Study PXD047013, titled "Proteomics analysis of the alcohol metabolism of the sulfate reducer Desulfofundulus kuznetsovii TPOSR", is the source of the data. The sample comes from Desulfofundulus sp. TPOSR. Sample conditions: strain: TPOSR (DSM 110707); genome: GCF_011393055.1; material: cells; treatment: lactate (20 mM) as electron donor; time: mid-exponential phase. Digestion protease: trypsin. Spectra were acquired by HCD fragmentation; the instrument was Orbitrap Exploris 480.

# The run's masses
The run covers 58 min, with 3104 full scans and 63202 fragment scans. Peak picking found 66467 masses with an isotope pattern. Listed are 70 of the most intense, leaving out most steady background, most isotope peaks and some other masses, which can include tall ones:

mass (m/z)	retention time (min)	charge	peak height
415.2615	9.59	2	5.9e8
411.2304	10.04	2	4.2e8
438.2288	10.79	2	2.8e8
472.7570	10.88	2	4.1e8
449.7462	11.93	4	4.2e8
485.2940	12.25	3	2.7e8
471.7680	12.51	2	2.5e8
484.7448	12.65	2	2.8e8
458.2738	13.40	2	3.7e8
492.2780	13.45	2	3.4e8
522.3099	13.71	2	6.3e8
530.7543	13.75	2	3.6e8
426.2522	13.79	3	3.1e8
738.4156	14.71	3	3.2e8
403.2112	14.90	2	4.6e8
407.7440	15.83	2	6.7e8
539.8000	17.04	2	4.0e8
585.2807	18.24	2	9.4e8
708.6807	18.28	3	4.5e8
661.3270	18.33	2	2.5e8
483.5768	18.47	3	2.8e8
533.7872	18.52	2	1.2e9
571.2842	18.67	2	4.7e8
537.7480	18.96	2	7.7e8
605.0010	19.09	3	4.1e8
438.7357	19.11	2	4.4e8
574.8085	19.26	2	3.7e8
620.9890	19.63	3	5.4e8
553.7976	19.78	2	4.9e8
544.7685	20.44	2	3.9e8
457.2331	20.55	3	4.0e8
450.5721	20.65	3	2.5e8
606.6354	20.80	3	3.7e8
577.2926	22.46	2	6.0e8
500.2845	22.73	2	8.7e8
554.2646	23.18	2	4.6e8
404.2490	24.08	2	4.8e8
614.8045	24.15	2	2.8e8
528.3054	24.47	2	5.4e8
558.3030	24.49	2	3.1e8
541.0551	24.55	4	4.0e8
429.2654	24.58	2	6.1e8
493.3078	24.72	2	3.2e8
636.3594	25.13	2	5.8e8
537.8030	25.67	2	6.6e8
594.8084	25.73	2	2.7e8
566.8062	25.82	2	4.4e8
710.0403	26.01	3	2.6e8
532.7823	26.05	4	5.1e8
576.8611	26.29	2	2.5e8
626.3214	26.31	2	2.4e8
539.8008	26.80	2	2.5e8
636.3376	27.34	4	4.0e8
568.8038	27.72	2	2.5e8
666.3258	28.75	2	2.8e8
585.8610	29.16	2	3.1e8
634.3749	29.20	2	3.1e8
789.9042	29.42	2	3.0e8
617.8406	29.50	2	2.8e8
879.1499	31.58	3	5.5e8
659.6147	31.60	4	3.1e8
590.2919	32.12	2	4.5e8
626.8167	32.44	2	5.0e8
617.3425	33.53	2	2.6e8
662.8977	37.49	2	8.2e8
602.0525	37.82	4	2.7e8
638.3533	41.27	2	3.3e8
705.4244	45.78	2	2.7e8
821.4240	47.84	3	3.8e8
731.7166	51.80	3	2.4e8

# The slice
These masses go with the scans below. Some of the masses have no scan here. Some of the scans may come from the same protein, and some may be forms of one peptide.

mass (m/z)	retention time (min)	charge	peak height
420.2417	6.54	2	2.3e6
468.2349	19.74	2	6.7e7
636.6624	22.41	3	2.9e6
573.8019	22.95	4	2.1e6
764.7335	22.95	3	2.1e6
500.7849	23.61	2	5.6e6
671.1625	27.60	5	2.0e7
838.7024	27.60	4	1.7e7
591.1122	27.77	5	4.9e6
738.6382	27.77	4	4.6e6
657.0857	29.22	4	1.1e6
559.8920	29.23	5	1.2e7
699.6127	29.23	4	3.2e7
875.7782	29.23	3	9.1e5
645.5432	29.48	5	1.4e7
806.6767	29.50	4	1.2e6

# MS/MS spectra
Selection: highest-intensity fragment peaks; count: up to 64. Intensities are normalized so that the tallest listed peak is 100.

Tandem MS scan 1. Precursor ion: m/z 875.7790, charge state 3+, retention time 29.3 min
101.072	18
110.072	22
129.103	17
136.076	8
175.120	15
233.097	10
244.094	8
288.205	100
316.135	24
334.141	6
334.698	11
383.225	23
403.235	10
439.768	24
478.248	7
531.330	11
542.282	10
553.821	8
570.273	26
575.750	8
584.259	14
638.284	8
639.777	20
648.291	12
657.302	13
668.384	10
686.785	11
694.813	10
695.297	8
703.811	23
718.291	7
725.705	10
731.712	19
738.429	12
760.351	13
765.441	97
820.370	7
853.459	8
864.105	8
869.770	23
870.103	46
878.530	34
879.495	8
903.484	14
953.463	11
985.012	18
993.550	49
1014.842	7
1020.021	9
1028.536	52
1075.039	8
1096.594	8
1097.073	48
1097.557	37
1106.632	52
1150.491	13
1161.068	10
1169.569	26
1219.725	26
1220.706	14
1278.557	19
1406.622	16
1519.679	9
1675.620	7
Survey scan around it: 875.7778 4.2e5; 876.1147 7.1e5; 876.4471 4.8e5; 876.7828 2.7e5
Matches:
1. MTTVHSYTNDQQILDLPHKDLR	very strong
Peak identities:
101.072: immonium Q
110.072: immonium H
136.076: immonium Y
175.120: y1
233.097: b2
244.094: internal DQ
288.205: y2
316.135: b3-H2O
334.141: b3
334.698: y5²⁺
383.225: y6²⁺
403.235: y3
439.768: y7²⁺
531.330: y4
542.282: a5
553.821: y9²⁺
570.273: b5
575.750: b10²⁺
639.777: b11²⁺
657.302: b6
668.384: y5
694.813: b12-H2O²⁺
695.297: b12-NH3²⁺
703.811: b12²⁺
738.429: y12²⁺
760.351: b13²⁺
765.441: y6
820.370: b7
869.770: precursor-H2O³⁺
870.103: precursor-NH3³⁺
878.530: y7
903.484: y15²⁺
985.012: y16²⁺
993.550: y8
1020.021: y17-NH3²⁺
1028.536: y17²⁺
1097.073: y18²⁺
1106.632: y9
1150.491: b10
1161.068: b20-NH3²⁺
1169.569: b20²⁺
1219.725: y10
1278.557: b11
1406.622: b12
1519.679: b13

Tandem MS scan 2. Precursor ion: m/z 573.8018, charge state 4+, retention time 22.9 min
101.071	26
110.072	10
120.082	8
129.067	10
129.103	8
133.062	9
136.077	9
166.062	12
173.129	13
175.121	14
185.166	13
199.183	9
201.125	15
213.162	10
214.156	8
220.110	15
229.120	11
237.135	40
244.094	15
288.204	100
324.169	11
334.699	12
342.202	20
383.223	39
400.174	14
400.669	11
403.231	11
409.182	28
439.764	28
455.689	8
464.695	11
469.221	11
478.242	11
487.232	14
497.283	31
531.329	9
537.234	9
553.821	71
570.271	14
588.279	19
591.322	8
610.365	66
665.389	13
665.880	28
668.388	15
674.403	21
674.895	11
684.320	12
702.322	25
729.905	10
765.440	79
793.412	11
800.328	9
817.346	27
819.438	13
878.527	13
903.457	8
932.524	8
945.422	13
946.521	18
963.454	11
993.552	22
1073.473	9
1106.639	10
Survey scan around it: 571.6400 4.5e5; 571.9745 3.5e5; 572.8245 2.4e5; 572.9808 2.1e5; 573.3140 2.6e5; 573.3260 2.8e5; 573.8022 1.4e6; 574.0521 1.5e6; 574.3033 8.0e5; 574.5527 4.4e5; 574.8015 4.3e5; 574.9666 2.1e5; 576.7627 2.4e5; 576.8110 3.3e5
Compared with scan 1, the neutral mass is about 333.14 Da lighter. Recurring here: scan 1's y5²⁺, y6, y6²⁺, y7, y7²⁺, y8, y9 and y9²⁺. Shifted by that mass, divided by the ion's charge: scan 1's b5 to 237.135 (b2 here), b6 to 324.169 (b3 here), b7 to 487.232 (b4 here), b10 to 817.346 (b7 here), b10²⁺ to 409.182 (b7²⁺ here).
Matches:
1. VHSYTNDQQILDLPHKDLR	very strong
Peak identities:
101.071: immonium Q
110.072: immonium H
136.077: immonium Y
175.121: y1
201.125: internal LD-CO
229.120: internal LD
237.135: b2
244.094: internal DQ
288.204: y2
324.169: b3
334.699: y5²⁺
342.202: internal ILD
383.223: y6²⁺
400.174: b7-H2O²⁺
400.669: b7-NH3²⁺
403.231: y3
409.182: b7²⁺
439.764: y7²⁺
464.695: b8-NH3²⁺
469.221: b4-H2O
478.242: internal PHKD
487.232: b4
497.283: y8²⁺
531.329: y4
537.234: b9²⁺
553.821: y9²⁺
570.271: b5-H2O
588.279: b5
610.365: y10²⁺
665.389: y11-H2O²⁺
665.880: y11-NH3²⁺
668.388: y5
674.403: y11²⁺
684.320: b6-H2O
702.322: b6
729.905: y12-NH3²⁺
765.440: y6
800.328: b7-NH3
817.346: b7
878.527: y7
945.422: b8
993.552: y8
1073.473: b9
1106.639: y9

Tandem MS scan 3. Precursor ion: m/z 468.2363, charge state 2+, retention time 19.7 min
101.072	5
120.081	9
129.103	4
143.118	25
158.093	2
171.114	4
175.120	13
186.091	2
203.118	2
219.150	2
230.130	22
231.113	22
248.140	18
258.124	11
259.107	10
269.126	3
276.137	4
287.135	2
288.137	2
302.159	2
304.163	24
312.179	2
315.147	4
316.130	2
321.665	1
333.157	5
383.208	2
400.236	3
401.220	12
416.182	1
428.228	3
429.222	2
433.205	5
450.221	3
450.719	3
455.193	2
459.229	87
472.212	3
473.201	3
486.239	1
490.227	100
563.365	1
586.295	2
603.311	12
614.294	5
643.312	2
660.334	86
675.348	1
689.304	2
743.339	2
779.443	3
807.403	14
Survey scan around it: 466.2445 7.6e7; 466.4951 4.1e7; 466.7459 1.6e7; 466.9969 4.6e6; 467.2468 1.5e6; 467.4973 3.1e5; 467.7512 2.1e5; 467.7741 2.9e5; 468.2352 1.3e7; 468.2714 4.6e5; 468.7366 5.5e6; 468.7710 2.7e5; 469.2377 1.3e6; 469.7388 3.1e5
Matches:
1. QFGIGEER	very strong
Peak identities:
101.072: a1
120.081: immonium F
143.118: internal GI-CO
158.093: y1-NH3
171.114: internal GI
175.120: y1
248.140: a2
258.124: b2-H2O
259.107: b2-NH3
276.137: b2
287.135: y2-NH3
302.159: y5²⁺
304.163: y2
315.147: b3-H2O
316.130: b3-NH3
321.665: y6-H2O²⁺
333.157: b3
416.182: y3-NH3
428.228: b4-H2O
433.205: y3
459.229: precursor-H2O²⁺
472.212: y4-H2O
473.201: y4-NH3
486.239: b5-NH3
490.227: y4
603.311: y5
614.294: b6-H2O
643.312: y6-NH3
660.334: y6
743.339: b7-H2O
807.403: y7

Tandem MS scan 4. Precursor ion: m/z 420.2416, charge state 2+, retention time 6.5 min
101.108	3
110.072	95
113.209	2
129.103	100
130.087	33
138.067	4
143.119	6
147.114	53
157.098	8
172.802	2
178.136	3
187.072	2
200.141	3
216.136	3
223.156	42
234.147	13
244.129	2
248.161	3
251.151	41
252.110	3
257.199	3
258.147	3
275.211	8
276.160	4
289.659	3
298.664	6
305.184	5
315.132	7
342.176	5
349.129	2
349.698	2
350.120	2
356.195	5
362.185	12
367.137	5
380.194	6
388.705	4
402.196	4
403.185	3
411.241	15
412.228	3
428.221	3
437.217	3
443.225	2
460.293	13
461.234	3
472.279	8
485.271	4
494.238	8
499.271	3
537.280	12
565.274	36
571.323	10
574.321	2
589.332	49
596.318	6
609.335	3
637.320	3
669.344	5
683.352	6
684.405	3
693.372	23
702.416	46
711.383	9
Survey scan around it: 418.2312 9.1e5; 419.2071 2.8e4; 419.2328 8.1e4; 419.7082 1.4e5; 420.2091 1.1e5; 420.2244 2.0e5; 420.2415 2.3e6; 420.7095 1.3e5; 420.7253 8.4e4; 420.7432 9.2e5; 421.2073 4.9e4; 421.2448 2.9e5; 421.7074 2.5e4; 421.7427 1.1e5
Matches:
1. HLEGGAKK	very strong
Peak identities:
101.108: immonium K
110.072: immonium H
129.103: y1-H2O
130.087: y1-NH3
147.114: y1
187.072: internal EG
200.141: internal AK
223.156: a2
251.151: b2
257.199: y2-H2O
275.211: y2
315.132: internal EGGA
362.185: b3-H2O
380.194: b3
411.241: precursor-H2O²⁺
437.217: b4
460.293: y5
494.238: b5
537.280: a6
565.274: b6
571.323: y6-H2O
589.332: y6
684.405: y7-H2O
693.372: b7
702.416: y7

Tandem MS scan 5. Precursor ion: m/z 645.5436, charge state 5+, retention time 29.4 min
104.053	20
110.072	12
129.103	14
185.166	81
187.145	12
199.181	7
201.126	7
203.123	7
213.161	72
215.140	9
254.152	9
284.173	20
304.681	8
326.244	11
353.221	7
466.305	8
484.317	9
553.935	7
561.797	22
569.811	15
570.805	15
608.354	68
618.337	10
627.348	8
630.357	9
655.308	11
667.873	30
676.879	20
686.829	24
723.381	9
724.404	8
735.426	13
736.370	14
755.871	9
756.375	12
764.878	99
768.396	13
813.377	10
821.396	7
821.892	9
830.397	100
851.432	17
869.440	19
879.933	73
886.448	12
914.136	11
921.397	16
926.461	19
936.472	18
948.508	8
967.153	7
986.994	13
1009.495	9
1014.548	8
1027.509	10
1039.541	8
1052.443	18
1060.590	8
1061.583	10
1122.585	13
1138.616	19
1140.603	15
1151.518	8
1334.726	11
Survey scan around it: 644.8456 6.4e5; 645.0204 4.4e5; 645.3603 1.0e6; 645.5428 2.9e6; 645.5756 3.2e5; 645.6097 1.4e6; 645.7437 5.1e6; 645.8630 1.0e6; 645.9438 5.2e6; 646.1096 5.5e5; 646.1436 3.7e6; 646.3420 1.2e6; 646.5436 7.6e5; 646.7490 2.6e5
Matches:
1. VLISAPAKNEDITIVMGVNEDKYDPAQHR	strong
Peak identities:
104.053: immonium M
110.072: immonium H
185.166: a2
213.161: b2
326.244: b3
466.305: b5-H2O
484.317: b5
553.935: y14³⁺
569.811: b11²⁺
655.308: internal PAKNED
667.873: b13-H2O²⁺
676.879: b13²⁺
686.829: y11²⁺
724.404: b14-H2O²⁺
755.871: y13-H2O²⁺
756.375: y13-H2O²⁺+i
764.878: y13²⁺
821.396: y14-H2O²⁺
821.892: y14-H2O²⁺+i
830.397: y14²⁺
879.933: y15²⁺
914.136: y24³⁺
936.472: y16²⁺
986.994: y17²⁺
1039.541: b20-NH3²⁺
1138.616: b11
1334.726: b13-H2O

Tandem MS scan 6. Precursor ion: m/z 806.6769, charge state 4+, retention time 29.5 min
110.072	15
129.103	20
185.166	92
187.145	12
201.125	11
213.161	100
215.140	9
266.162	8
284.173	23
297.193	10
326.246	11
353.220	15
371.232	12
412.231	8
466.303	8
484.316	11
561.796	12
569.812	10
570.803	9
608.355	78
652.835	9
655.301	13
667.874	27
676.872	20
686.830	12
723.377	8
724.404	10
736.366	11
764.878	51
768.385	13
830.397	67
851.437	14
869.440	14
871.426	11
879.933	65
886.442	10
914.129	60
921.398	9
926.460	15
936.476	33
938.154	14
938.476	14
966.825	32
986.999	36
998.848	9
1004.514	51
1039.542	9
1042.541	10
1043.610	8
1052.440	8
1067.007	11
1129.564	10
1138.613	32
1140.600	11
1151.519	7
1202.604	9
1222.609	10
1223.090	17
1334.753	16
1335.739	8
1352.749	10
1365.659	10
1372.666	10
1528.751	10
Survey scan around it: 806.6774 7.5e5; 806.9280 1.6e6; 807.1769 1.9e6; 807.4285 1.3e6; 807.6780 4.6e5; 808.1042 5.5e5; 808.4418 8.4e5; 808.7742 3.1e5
Same neutral mass as scan 5, in a different charge state and at about the same time. The peaks in common include scan 5's b13²⁺, y11²⁺, y13²⁺, y14²⁺, y15²⁺, y16²⁺, y17²⁺ and y24³⁺.
Matches:
1. VLISAPAKNEDITIVMGVNEDKYDPAQHR	strong
Peak identities:
110.072: immonium H
185.166: a2
187.145: internal IT-CO
201.125: internal IS
213.161: b2
215.140: internal IT
297.193: internal PAK
326.246: b3
466.303: b5-H2O
484.316: b5
569.812: b11²⁺
667.874: b13-H2O²⁺
676.872: b13²⁺
686.830: y11²⁺
724.404: b14-H2O²⁺
736.366: y12²⁺
764.878: y13²⁺
830.397: y14²⁺
879.933: y15²⁺
914.129: y24³⁺
936.476: y16²⁺
966.825: y26³⁺
986.999: y17²⁺
1004.514: y27³⁺
1039.542: b20-NH3²⁺
1129.564: y9
1138.613: b11
1222.609: y21²⁺
1334.753: b13-H2O
1335.739: b13-NH3
1352.749: b13
1528.751: y13

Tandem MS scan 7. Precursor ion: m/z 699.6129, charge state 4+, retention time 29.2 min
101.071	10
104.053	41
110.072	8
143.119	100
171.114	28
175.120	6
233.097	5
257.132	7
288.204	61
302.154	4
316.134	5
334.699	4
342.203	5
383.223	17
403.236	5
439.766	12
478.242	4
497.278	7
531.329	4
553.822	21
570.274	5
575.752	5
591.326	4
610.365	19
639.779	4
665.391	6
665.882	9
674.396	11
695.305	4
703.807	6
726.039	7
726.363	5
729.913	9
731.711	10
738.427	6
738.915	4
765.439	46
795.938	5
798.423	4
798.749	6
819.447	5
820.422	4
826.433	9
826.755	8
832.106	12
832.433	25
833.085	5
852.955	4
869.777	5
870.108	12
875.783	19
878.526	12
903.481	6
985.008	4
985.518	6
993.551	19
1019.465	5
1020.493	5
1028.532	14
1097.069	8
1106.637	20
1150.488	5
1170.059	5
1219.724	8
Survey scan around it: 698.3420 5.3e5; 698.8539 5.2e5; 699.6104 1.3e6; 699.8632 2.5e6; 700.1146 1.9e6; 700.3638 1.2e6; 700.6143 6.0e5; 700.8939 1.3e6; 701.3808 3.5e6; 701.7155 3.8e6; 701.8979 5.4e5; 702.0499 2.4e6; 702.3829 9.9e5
Compared with scan 1, this peptide measures about 170.11 Da heavier. The two peak together, so the shorter may have broken off the longer in the ion source. Recurring here: that scan's y9, y9²⁺, y10, y12²⁺, y15²⁺, y16²⁺, y17²⁺ and y18²⁺.
Matches:
1. GLMTTVHSYTNDQQILDLPHKDLR	very strong
Peak identities:
101.071: immonium Q
104.053: immonium M
110.072: immonium H
143.119: a2
171.114: b2
175.120: y1
233.097: internal MT
288.204: y2
302.154: b3
334.699: y5²⁺
342.203: internal ILD
383.223: y6²⁺
403.236: y3
439.766: y7²⁺
478.242: internal PHKD
497.278: y8²⁺
531.329: y4
553.822: y9²⁺
591.326: internal PHKDL
610.365: y10²⁺
665.391: y11-H2O²⁺
665.882: y11-NH3²⁺
674.396: y11²⁺
729.913: y12-NH3²⁺
731.711: y18³⁺
738.427: y12²⁺
765.439: y6
795.938: y13²⁺
798.423: y20³⁺
832.106: y21³⁺
832.433: y21³⁺+i
852.955: y14²⁺
875.783: y22³⁺
878.526: y7
903.481: y15²⁺
985.008: y16²⁺
993.551: y8
1028.532: y17²⁺
1097.069: y18²⁺
1106.637: y9
1219.724: y10

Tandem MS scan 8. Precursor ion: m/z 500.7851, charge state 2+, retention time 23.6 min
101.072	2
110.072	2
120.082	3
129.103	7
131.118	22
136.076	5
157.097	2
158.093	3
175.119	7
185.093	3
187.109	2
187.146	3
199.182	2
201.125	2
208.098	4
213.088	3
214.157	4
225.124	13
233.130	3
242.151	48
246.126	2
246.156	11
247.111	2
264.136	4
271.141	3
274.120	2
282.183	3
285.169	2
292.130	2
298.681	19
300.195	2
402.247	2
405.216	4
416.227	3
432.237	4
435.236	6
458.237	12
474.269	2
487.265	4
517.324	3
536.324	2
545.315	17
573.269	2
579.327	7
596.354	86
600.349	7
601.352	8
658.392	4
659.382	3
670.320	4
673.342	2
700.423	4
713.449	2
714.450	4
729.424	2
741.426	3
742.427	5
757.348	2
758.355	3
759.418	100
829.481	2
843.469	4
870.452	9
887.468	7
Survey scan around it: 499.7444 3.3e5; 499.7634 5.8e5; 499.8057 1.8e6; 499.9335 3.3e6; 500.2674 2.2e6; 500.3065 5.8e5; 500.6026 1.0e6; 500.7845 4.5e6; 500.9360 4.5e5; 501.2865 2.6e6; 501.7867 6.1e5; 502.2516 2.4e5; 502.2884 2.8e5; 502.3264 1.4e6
Matches:
1. IQYPPNIR	very strong
Peak identities:
101.072: immonium Q
136.076: immonium Y
158.093: y1-NH3
175.119: y1
214.157: a2
225.124: b2-NH3
242.151: b2
264.136: internal QY-CO
292.130: internal QY
298.681: y5²⁺
402.247: y3
405.216: b3
579.327: y5-NH3
596.354: y5
759.418: y6
870.452: y7-NH3
887.468: y7

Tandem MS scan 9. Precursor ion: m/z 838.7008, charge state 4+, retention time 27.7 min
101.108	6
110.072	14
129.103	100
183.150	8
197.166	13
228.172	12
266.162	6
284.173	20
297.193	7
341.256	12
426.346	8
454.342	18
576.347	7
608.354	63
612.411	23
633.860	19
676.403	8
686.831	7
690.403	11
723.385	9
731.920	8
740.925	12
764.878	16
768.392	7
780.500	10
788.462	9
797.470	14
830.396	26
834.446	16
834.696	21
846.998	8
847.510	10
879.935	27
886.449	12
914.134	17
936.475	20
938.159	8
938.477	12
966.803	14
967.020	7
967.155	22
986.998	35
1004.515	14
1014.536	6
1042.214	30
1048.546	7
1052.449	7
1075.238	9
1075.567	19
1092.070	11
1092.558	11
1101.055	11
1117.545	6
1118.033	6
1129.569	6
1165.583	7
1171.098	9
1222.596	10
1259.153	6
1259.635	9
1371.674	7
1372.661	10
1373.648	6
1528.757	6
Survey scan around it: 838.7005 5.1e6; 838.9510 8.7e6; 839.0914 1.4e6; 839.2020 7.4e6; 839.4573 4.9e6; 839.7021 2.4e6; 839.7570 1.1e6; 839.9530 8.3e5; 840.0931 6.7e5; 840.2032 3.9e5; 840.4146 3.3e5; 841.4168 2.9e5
Compared with scan 5, this peptide measures about 128.09 Da heavier. Shared peaks include scan 5's y11²⁺, y13²⁺, y14²⁺, y15²⁺, y16²⁺, y17²⁺ and y24³⁺. Moved by the same mass, divided by the ion's charge: scan 5's b2 to 341.256 (b3 here), b3 to 454.342 (b4 here), b5 to 612.411 (b6 here), b11²⁺ to 633.860 (b12²⁺ here), b13²⁺ to 740.925 (b14²⁺ here).
Matches:
1. KVLISAPAKNEDITIVMGVNEDKYDPAQHR	strong
Peak identities:
101.108: a1
110.072: immonium H
228.172: b2
297.193: internal PAK
341.256: b3
426.346: a4
454.342: b4
576.347: b11²⁺
612.411: b6
633.860: b12²⁺
686.831: y11²⁺
690.403: b13²⁺
731.920: b14-H2O²⁺
740.925: b14²⁺
764.878: y13²⁺
780.500: b8
788.462: b15-H2O²⁺
797.470: b15²⁺
830.396: y14²⁺
834.446: precursor-NH3⁴⁺
834.696: precursor-NH3⁴⁺+i
846.998: b16²⁺
879.935: y15²⁺
914.134: y24³⁺
936.475: y16²⁺
966.803: y26³⁺
986.998: y17²⁺
1004.515: y27³⁺
1014.536: y8
1042.214: y28³⁺
1075.238: y29³⁺
1075.567: y29³⁺+i
1101.055: y19²⁺
1129.569: y9
1165.583: y20²⁺
1222.596: y21²⁺

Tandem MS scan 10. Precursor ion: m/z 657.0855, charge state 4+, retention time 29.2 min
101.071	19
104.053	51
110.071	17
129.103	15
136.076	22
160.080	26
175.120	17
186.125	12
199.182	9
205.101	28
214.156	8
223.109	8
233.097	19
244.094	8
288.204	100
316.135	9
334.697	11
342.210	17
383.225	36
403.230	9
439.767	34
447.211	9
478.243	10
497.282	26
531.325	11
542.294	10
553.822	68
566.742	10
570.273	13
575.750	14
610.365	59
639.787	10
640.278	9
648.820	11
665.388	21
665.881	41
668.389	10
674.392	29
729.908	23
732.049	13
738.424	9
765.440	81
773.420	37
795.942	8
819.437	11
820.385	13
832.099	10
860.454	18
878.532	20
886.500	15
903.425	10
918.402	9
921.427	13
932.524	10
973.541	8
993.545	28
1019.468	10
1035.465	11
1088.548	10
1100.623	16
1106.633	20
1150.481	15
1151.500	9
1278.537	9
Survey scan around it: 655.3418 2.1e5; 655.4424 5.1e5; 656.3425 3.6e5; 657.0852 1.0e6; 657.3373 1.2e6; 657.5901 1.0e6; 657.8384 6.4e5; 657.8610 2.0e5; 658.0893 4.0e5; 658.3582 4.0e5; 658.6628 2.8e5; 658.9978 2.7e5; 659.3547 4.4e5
The same neutral mass as scan 1, in a different charge state and at about the same time. Recurring here: scan 1's y6, y6²⁺, y7, y7²⁺, y8, y9, y9²⁺ and y12²⁺.
Matches:
1. MTTVHSYTNDQQILDLPHKDLR	very strong
Peak identities:
101.071: immonium Q
104.053: immonium M
110.071: immonium H
136.076: immonium Y
175.120: y1
205.101: a2
233.097: b2
244.094: internal DQ
288.204: y2
316.135: b3-H2O
334.697: y5²⁺
383.225: y6²⁺
403.230: y3
439.767: y7²⁺
478.243: internal PHKD
497.282: y8²⁺
531.325: y4
553.822: y9²⁺
566.742: b10-H2O²⁺
570.273: b5
575.750: b10²⁺
610.365: y10²⁺
639.787: b11²⁺
665.388: y11-H2O²⁺
665.881: y11-NH3²⁺
668.389: y5
674.392: y11²⁺
729.908: y12-NH3²⁺
738.424: y12²⁺
765.440: y6
795.942: y13²⁺
820.385: b7
832.099: y21³⁺
878.532: y7
903.425: b8-H2O
921.427: b8
993.545: y8
1035.465: b9
1088.548: y18-NH3²⁺
1106.633: y9
1150.481: b10
1278.537: b11

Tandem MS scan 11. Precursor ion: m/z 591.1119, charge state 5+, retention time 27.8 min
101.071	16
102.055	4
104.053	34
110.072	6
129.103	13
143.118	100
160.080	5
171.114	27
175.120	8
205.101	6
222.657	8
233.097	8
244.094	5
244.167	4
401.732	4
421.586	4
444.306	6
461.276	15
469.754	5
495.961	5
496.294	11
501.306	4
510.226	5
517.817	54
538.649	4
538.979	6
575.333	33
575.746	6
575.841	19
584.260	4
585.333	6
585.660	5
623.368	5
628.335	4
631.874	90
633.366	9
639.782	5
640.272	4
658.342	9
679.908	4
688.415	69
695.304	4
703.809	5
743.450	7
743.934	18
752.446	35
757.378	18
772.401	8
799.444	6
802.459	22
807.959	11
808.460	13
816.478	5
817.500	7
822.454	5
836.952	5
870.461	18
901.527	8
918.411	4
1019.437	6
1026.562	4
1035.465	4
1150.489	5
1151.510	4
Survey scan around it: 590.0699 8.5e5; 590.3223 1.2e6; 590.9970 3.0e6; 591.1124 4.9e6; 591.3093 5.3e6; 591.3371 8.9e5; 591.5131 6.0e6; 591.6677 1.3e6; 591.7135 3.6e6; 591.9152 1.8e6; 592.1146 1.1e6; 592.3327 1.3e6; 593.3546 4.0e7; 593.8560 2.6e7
Relative to scan 7, the neutral mass is about 156.10 Da heavier. The peaks in common include that scan's b2 and y1. Shifted by that mass, divided by the ion's charge: scan 7's y2 to 444.306 (y3 here), y6²⁺ to 461.276 (y7²⁺ here), y7²⁺ to 517.817 (y8²⁺ here), y8²⁺ to 575.333 (y9²⁺ here), y9²⁺ to 631.874 (y10²⁺ here).
Matches:
1. GLMTTVHSYTNDQQILDLPHKDLRR	strong
Peak identities:
101.071: immonium Q
104.053: immonium M
110.072: immonium H
143.118: a2
171.114: b2
175.120: y1
205.101: internal MT-CO
222.657: y3²⁺
233.097: internal MT
244.094: internal DQ
421.586: y10³⁺
444.306: y3
461.276: y7²⁺
517.817: y8²⁺
575.333: y9²⁺
631.874: y10²⁺
679.908: y11-NH3²⁺
688.415: y11²⁺
743.934: y12-NH3²⁺
752.446: y12²⁺
807.959: y13-NH3²⁺
808.460: y13-NH3²⁺+i
816.478: y13²⁺

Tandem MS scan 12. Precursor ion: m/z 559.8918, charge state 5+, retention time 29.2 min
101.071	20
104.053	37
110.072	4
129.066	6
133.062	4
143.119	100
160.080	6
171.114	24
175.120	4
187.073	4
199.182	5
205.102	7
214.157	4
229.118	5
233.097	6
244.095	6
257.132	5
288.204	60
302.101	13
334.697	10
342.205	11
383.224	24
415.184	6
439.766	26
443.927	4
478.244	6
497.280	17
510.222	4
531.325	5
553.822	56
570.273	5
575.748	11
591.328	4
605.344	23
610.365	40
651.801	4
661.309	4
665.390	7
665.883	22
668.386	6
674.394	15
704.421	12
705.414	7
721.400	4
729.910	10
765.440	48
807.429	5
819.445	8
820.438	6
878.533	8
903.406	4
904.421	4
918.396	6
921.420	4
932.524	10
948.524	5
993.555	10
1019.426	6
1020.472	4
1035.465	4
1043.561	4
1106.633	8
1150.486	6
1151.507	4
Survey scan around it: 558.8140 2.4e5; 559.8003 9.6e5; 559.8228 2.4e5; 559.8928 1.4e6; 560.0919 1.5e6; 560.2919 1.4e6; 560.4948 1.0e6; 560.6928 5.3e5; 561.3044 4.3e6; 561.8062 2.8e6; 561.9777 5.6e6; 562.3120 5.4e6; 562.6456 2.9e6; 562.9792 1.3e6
Same neutral mass as scan 7, in a different charge state and at about the same time. Recurring here: scan 7's y7, y7²⁺, y8, y8²⁺, y9, y9²⁺, y10²⁺ and y11²⁺.
Matches:
1. GLMTTVHSYTNDQQILDLPHKDLR	strong
Peak identities:
101.071: immonium Q
104.053: immonium M
110.072: immonium H
143.119: a2
171.114: b2
175.120: y1
205.102: internal MT-CO
229.118: internal LD
233.097: internal MT
244.095: internal DQ
288.204: y2
334.697: y5²⁺
342.205: internal ILD
383.224: y6²⁺
439.766: y7²⁺
478.244: internal PHKD
497.280: y8²⁺
531.325: y4
553.822: y9²⁺
591.328: internal PHKDL
610.365: y10²⁺
651.801: b12-H2O²⁺
665.390: y11-H2O²⁺
665.883: y11-NH3²⁺
668.386: y5
674.394: y11²⁺
729.910: y12-NH3²⁺
765.440: y6
878.533: y7
993.555: y8
1106.633: y9

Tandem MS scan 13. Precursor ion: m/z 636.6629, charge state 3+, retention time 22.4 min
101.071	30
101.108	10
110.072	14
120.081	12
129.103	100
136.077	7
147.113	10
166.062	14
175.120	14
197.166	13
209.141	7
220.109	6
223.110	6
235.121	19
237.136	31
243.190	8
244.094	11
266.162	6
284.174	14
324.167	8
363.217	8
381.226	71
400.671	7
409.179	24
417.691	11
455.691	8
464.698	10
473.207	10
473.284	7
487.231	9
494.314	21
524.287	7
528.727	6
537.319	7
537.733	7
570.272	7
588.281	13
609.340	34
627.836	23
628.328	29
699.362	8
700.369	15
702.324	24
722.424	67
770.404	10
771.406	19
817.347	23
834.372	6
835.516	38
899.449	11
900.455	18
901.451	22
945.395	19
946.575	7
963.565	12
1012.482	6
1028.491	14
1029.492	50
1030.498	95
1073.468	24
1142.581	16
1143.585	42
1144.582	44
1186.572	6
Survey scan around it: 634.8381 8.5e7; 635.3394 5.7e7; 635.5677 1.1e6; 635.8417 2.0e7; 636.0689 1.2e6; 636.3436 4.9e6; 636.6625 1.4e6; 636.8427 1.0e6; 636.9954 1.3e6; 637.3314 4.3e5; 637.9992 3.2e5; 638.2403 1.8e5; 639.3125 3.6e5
Compared with scan 2, this peptide measures about 384.21 Da lighter. Shared peaks include that scan's b2, b3, b4, b5, b6, b7, b7²⁺ and b9. Moved by the same mass: that scan's y4 to 147.113 (y1 here), y5 to 284.174 (y2 here), y6 to 381.226 (y3 here), y7 to 494.314 (y4 here), y8 to 609.340 (y5 here).
Matches:
1. VHSYTNDQQILDLPHK	very strong
Peak identities:
101.071: immonium Q
101.108: immonium K
110.072: immonium H
129.103: y1-H2O
136.077: immonium Y
147.113: y1
209.141: a2
235.121: internal PH
237.136: b2
244.094: internal DQ
266.162: y2-H2O
284.174: y2
324.167: b3
363.217: y3-H2O
381.226: y3
400.671: b7-NH3²⁺
409.179: b7²⁺
464.698: b8-NH3²⁺
473.207: b8²⁺
473.284: y8-H2O²⁺
487.231: b4
494.314: y4
528.727: b9-NH3²⁺
537.319: y9-H2O²⁺
570.272: b5-H2O
588.281: b5
609.340: y5
702.324: b6
722.424: y6
817.347: b7
835.516: y7
963.565: y8
1073.468: b9
1186.572: b10

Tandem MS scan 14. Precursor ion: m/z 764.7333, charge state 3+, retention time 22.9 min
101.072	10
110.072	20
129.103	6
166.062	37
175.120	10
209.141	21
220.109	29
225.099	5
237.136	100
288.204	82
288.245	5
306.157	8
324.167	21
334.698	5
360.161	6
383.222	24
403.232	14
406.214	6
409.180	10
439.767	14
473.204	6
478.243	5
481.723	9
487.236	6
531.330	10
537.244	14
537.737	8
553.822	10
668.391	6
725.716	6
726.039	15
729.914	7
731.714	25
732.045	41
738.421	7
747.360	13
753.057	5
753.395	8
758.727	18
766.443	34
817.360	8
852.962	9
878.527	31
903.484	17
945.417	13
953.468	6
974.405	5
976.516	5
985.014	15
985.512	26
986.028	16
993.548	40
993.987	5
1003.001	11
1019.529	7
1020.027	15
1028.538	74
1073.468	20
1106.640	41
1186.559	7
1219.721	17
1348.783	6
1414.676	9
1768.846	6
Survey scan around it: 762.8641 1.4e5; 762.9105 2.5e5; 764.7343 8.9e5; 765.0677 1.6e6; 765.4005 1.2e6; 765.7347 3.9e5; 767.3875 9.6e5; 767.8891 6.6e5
The same neutral mass as scan 2, at another charge and at about the same time. The peaks in common include scan 2's y5, y5²⁺, y6²⁺, y7, y7²⁺, y8, y9 and y9²⁺.
Matches:
1. VHSYTNDQQILDLPHKDLR	very strong
Peak identities:
101.072: immonium Q
110.072: immonium H
175.120: y1
209.141: a2
225.099: internal HS
237.136: b2
288.204: y2
306.157: b3-H2O
324.167: b3
334.698: y5²⁺
383.222: y6²⁺
403.232: y3
409.180: b7²⁺
439.767: y7²⁺
473.204: b8²⁺
478.243: internal PHKD
487.236: b4
531.330: y4
537.244: b9²⁺
553.822: y9²⁺
668.391: y5
729.914: y12-NH3²⁺
731.714: y18³⁺
732.045: y18³⁺+i
738.421: y12²⁺
758.727: precursor-H2O³⁺
817.360: b7
852.962: y14²⁺
878.527: y7
903.484: y15²⁺
945.417: b8
976.516: y8-NH3
985.014: y16²⁺
985.512: y16²⁺+i
993.548: y8
993.987: b17-H2O²⁺
1003.001: b17²⁺
1019.529: y17-H2O²⁺
1020.027: y17-NH3²⁺
1028.538: y17²⁺
1073.468: b9
1106.640: y9
1186.559: b10
1219.721: y10
1414.676: b12

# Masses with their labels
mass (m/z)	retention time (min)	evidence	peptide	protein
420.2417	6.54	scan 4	HLEGGAKK	Glyceraldehyde-3-phosphate dehydrogenase (A0A1M6DLS5)
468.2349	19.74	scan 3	QFGIGEER	Hydrogenase iron-sulfur subunit (A0A6N7IND7)
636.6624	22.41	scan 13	VHSYTNDQQILDLPHK	Glyceraldehyde-3-phosphate dehydrogenase (A0A1M6DLS5)
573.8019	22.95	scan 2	VHSYTNDQQILDLPHKDLR	Glyceraldehyde-3-phosphate dehydrogenase (A0A1M6DLS5)
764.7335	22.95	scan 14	VHSYTNDQQILDLPHKDLR	Glyceraldehyde-3-phosphate dehydrogenase (A0A1M6DLS5)
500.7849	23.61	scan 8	IQYPPNIR	Hydrogenase iron-sulfur subunit (A0A6N7IND7)
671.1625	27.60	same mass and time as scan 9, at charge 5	KVLISAPAKNEDITIVMGVNEDKYDPAQHR	Glyceraldehyde-3-phosphate dehydrogenase (A0A1M6DLS5)
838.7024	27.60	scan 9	KVLISAPAKNEDITIVMGVNEDKYDPAQHR	Glyceraldehyde-3-phosphate dehydrogenase (A0A1M6DLS5)
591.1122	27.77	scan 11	GLMTTVHSYTNDQQILDLPHKDLRR	Glyceraldehyde-3-phosphate dehydrogenase (A0A1M6DLS5)
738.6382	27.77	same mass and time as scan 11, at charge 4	GLMTTVHSYTNDQQILDLPHKDLRR	Glyceraldehyde-3-phosphate dehydrogenase (A0A1M6DLS5)
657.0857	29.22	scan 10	MTTVHSYTNDQQILDLPHKDLR	Glyceraldehyde-3-phosphate dehydrogenase (A0A1M6DLS5)
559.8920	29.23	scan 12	GLMTTVHSYTNDQQILDLPHKDLR	Glyceraldehyde-3-phosphate dehydrogenase (A0A1M6DLS5)
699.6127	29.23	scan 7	GLMTTVHSYTNDQQILDLPHKDLR	Glyceraldehyde-3-phosphate dehydrogenase (A0A1M6DLS5)
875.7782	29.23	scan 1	MTTVHSYTNDQQILDLPHKDLR	Glyceraldehyde-3-phosphate dehydrogenase (A0A1M6DLS5)
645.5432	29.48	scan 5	VLISAPAKNEDITIVMGVNEDKYDPAQHR	Glyceraldehyde-3-phosphate dehydrogenase (A0A1M6DLS5)
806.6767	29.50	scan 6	VLISAPAKNEDITIVMGVNEDKYDPAQHR	Glyceraldehyde-3-phosphate dehydrogenase (A0A1M6DLS5)

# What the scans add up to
- Scans 1, 2, 4, 5, 6, 7, 9, 10, 11, 12, 13 and 14: 8 peptides of Glyceraldehyde-3-phosphate dehydrogenase (SAMN02745219_00963, A0A1M6DLS5, Desulfofundulus thermosubterraneus). These scans cover residues 109-145 and 173-197 of its 335 residues.
- Scans 3 and 8: 2 peptides of Hydrogenase iron-sulfur subunit (GFC01_04345, A0A6N7IND7, Desulfofundulus thermobenzoicus). These scans cover residues 30-37 and 95-102 of its 141 residues.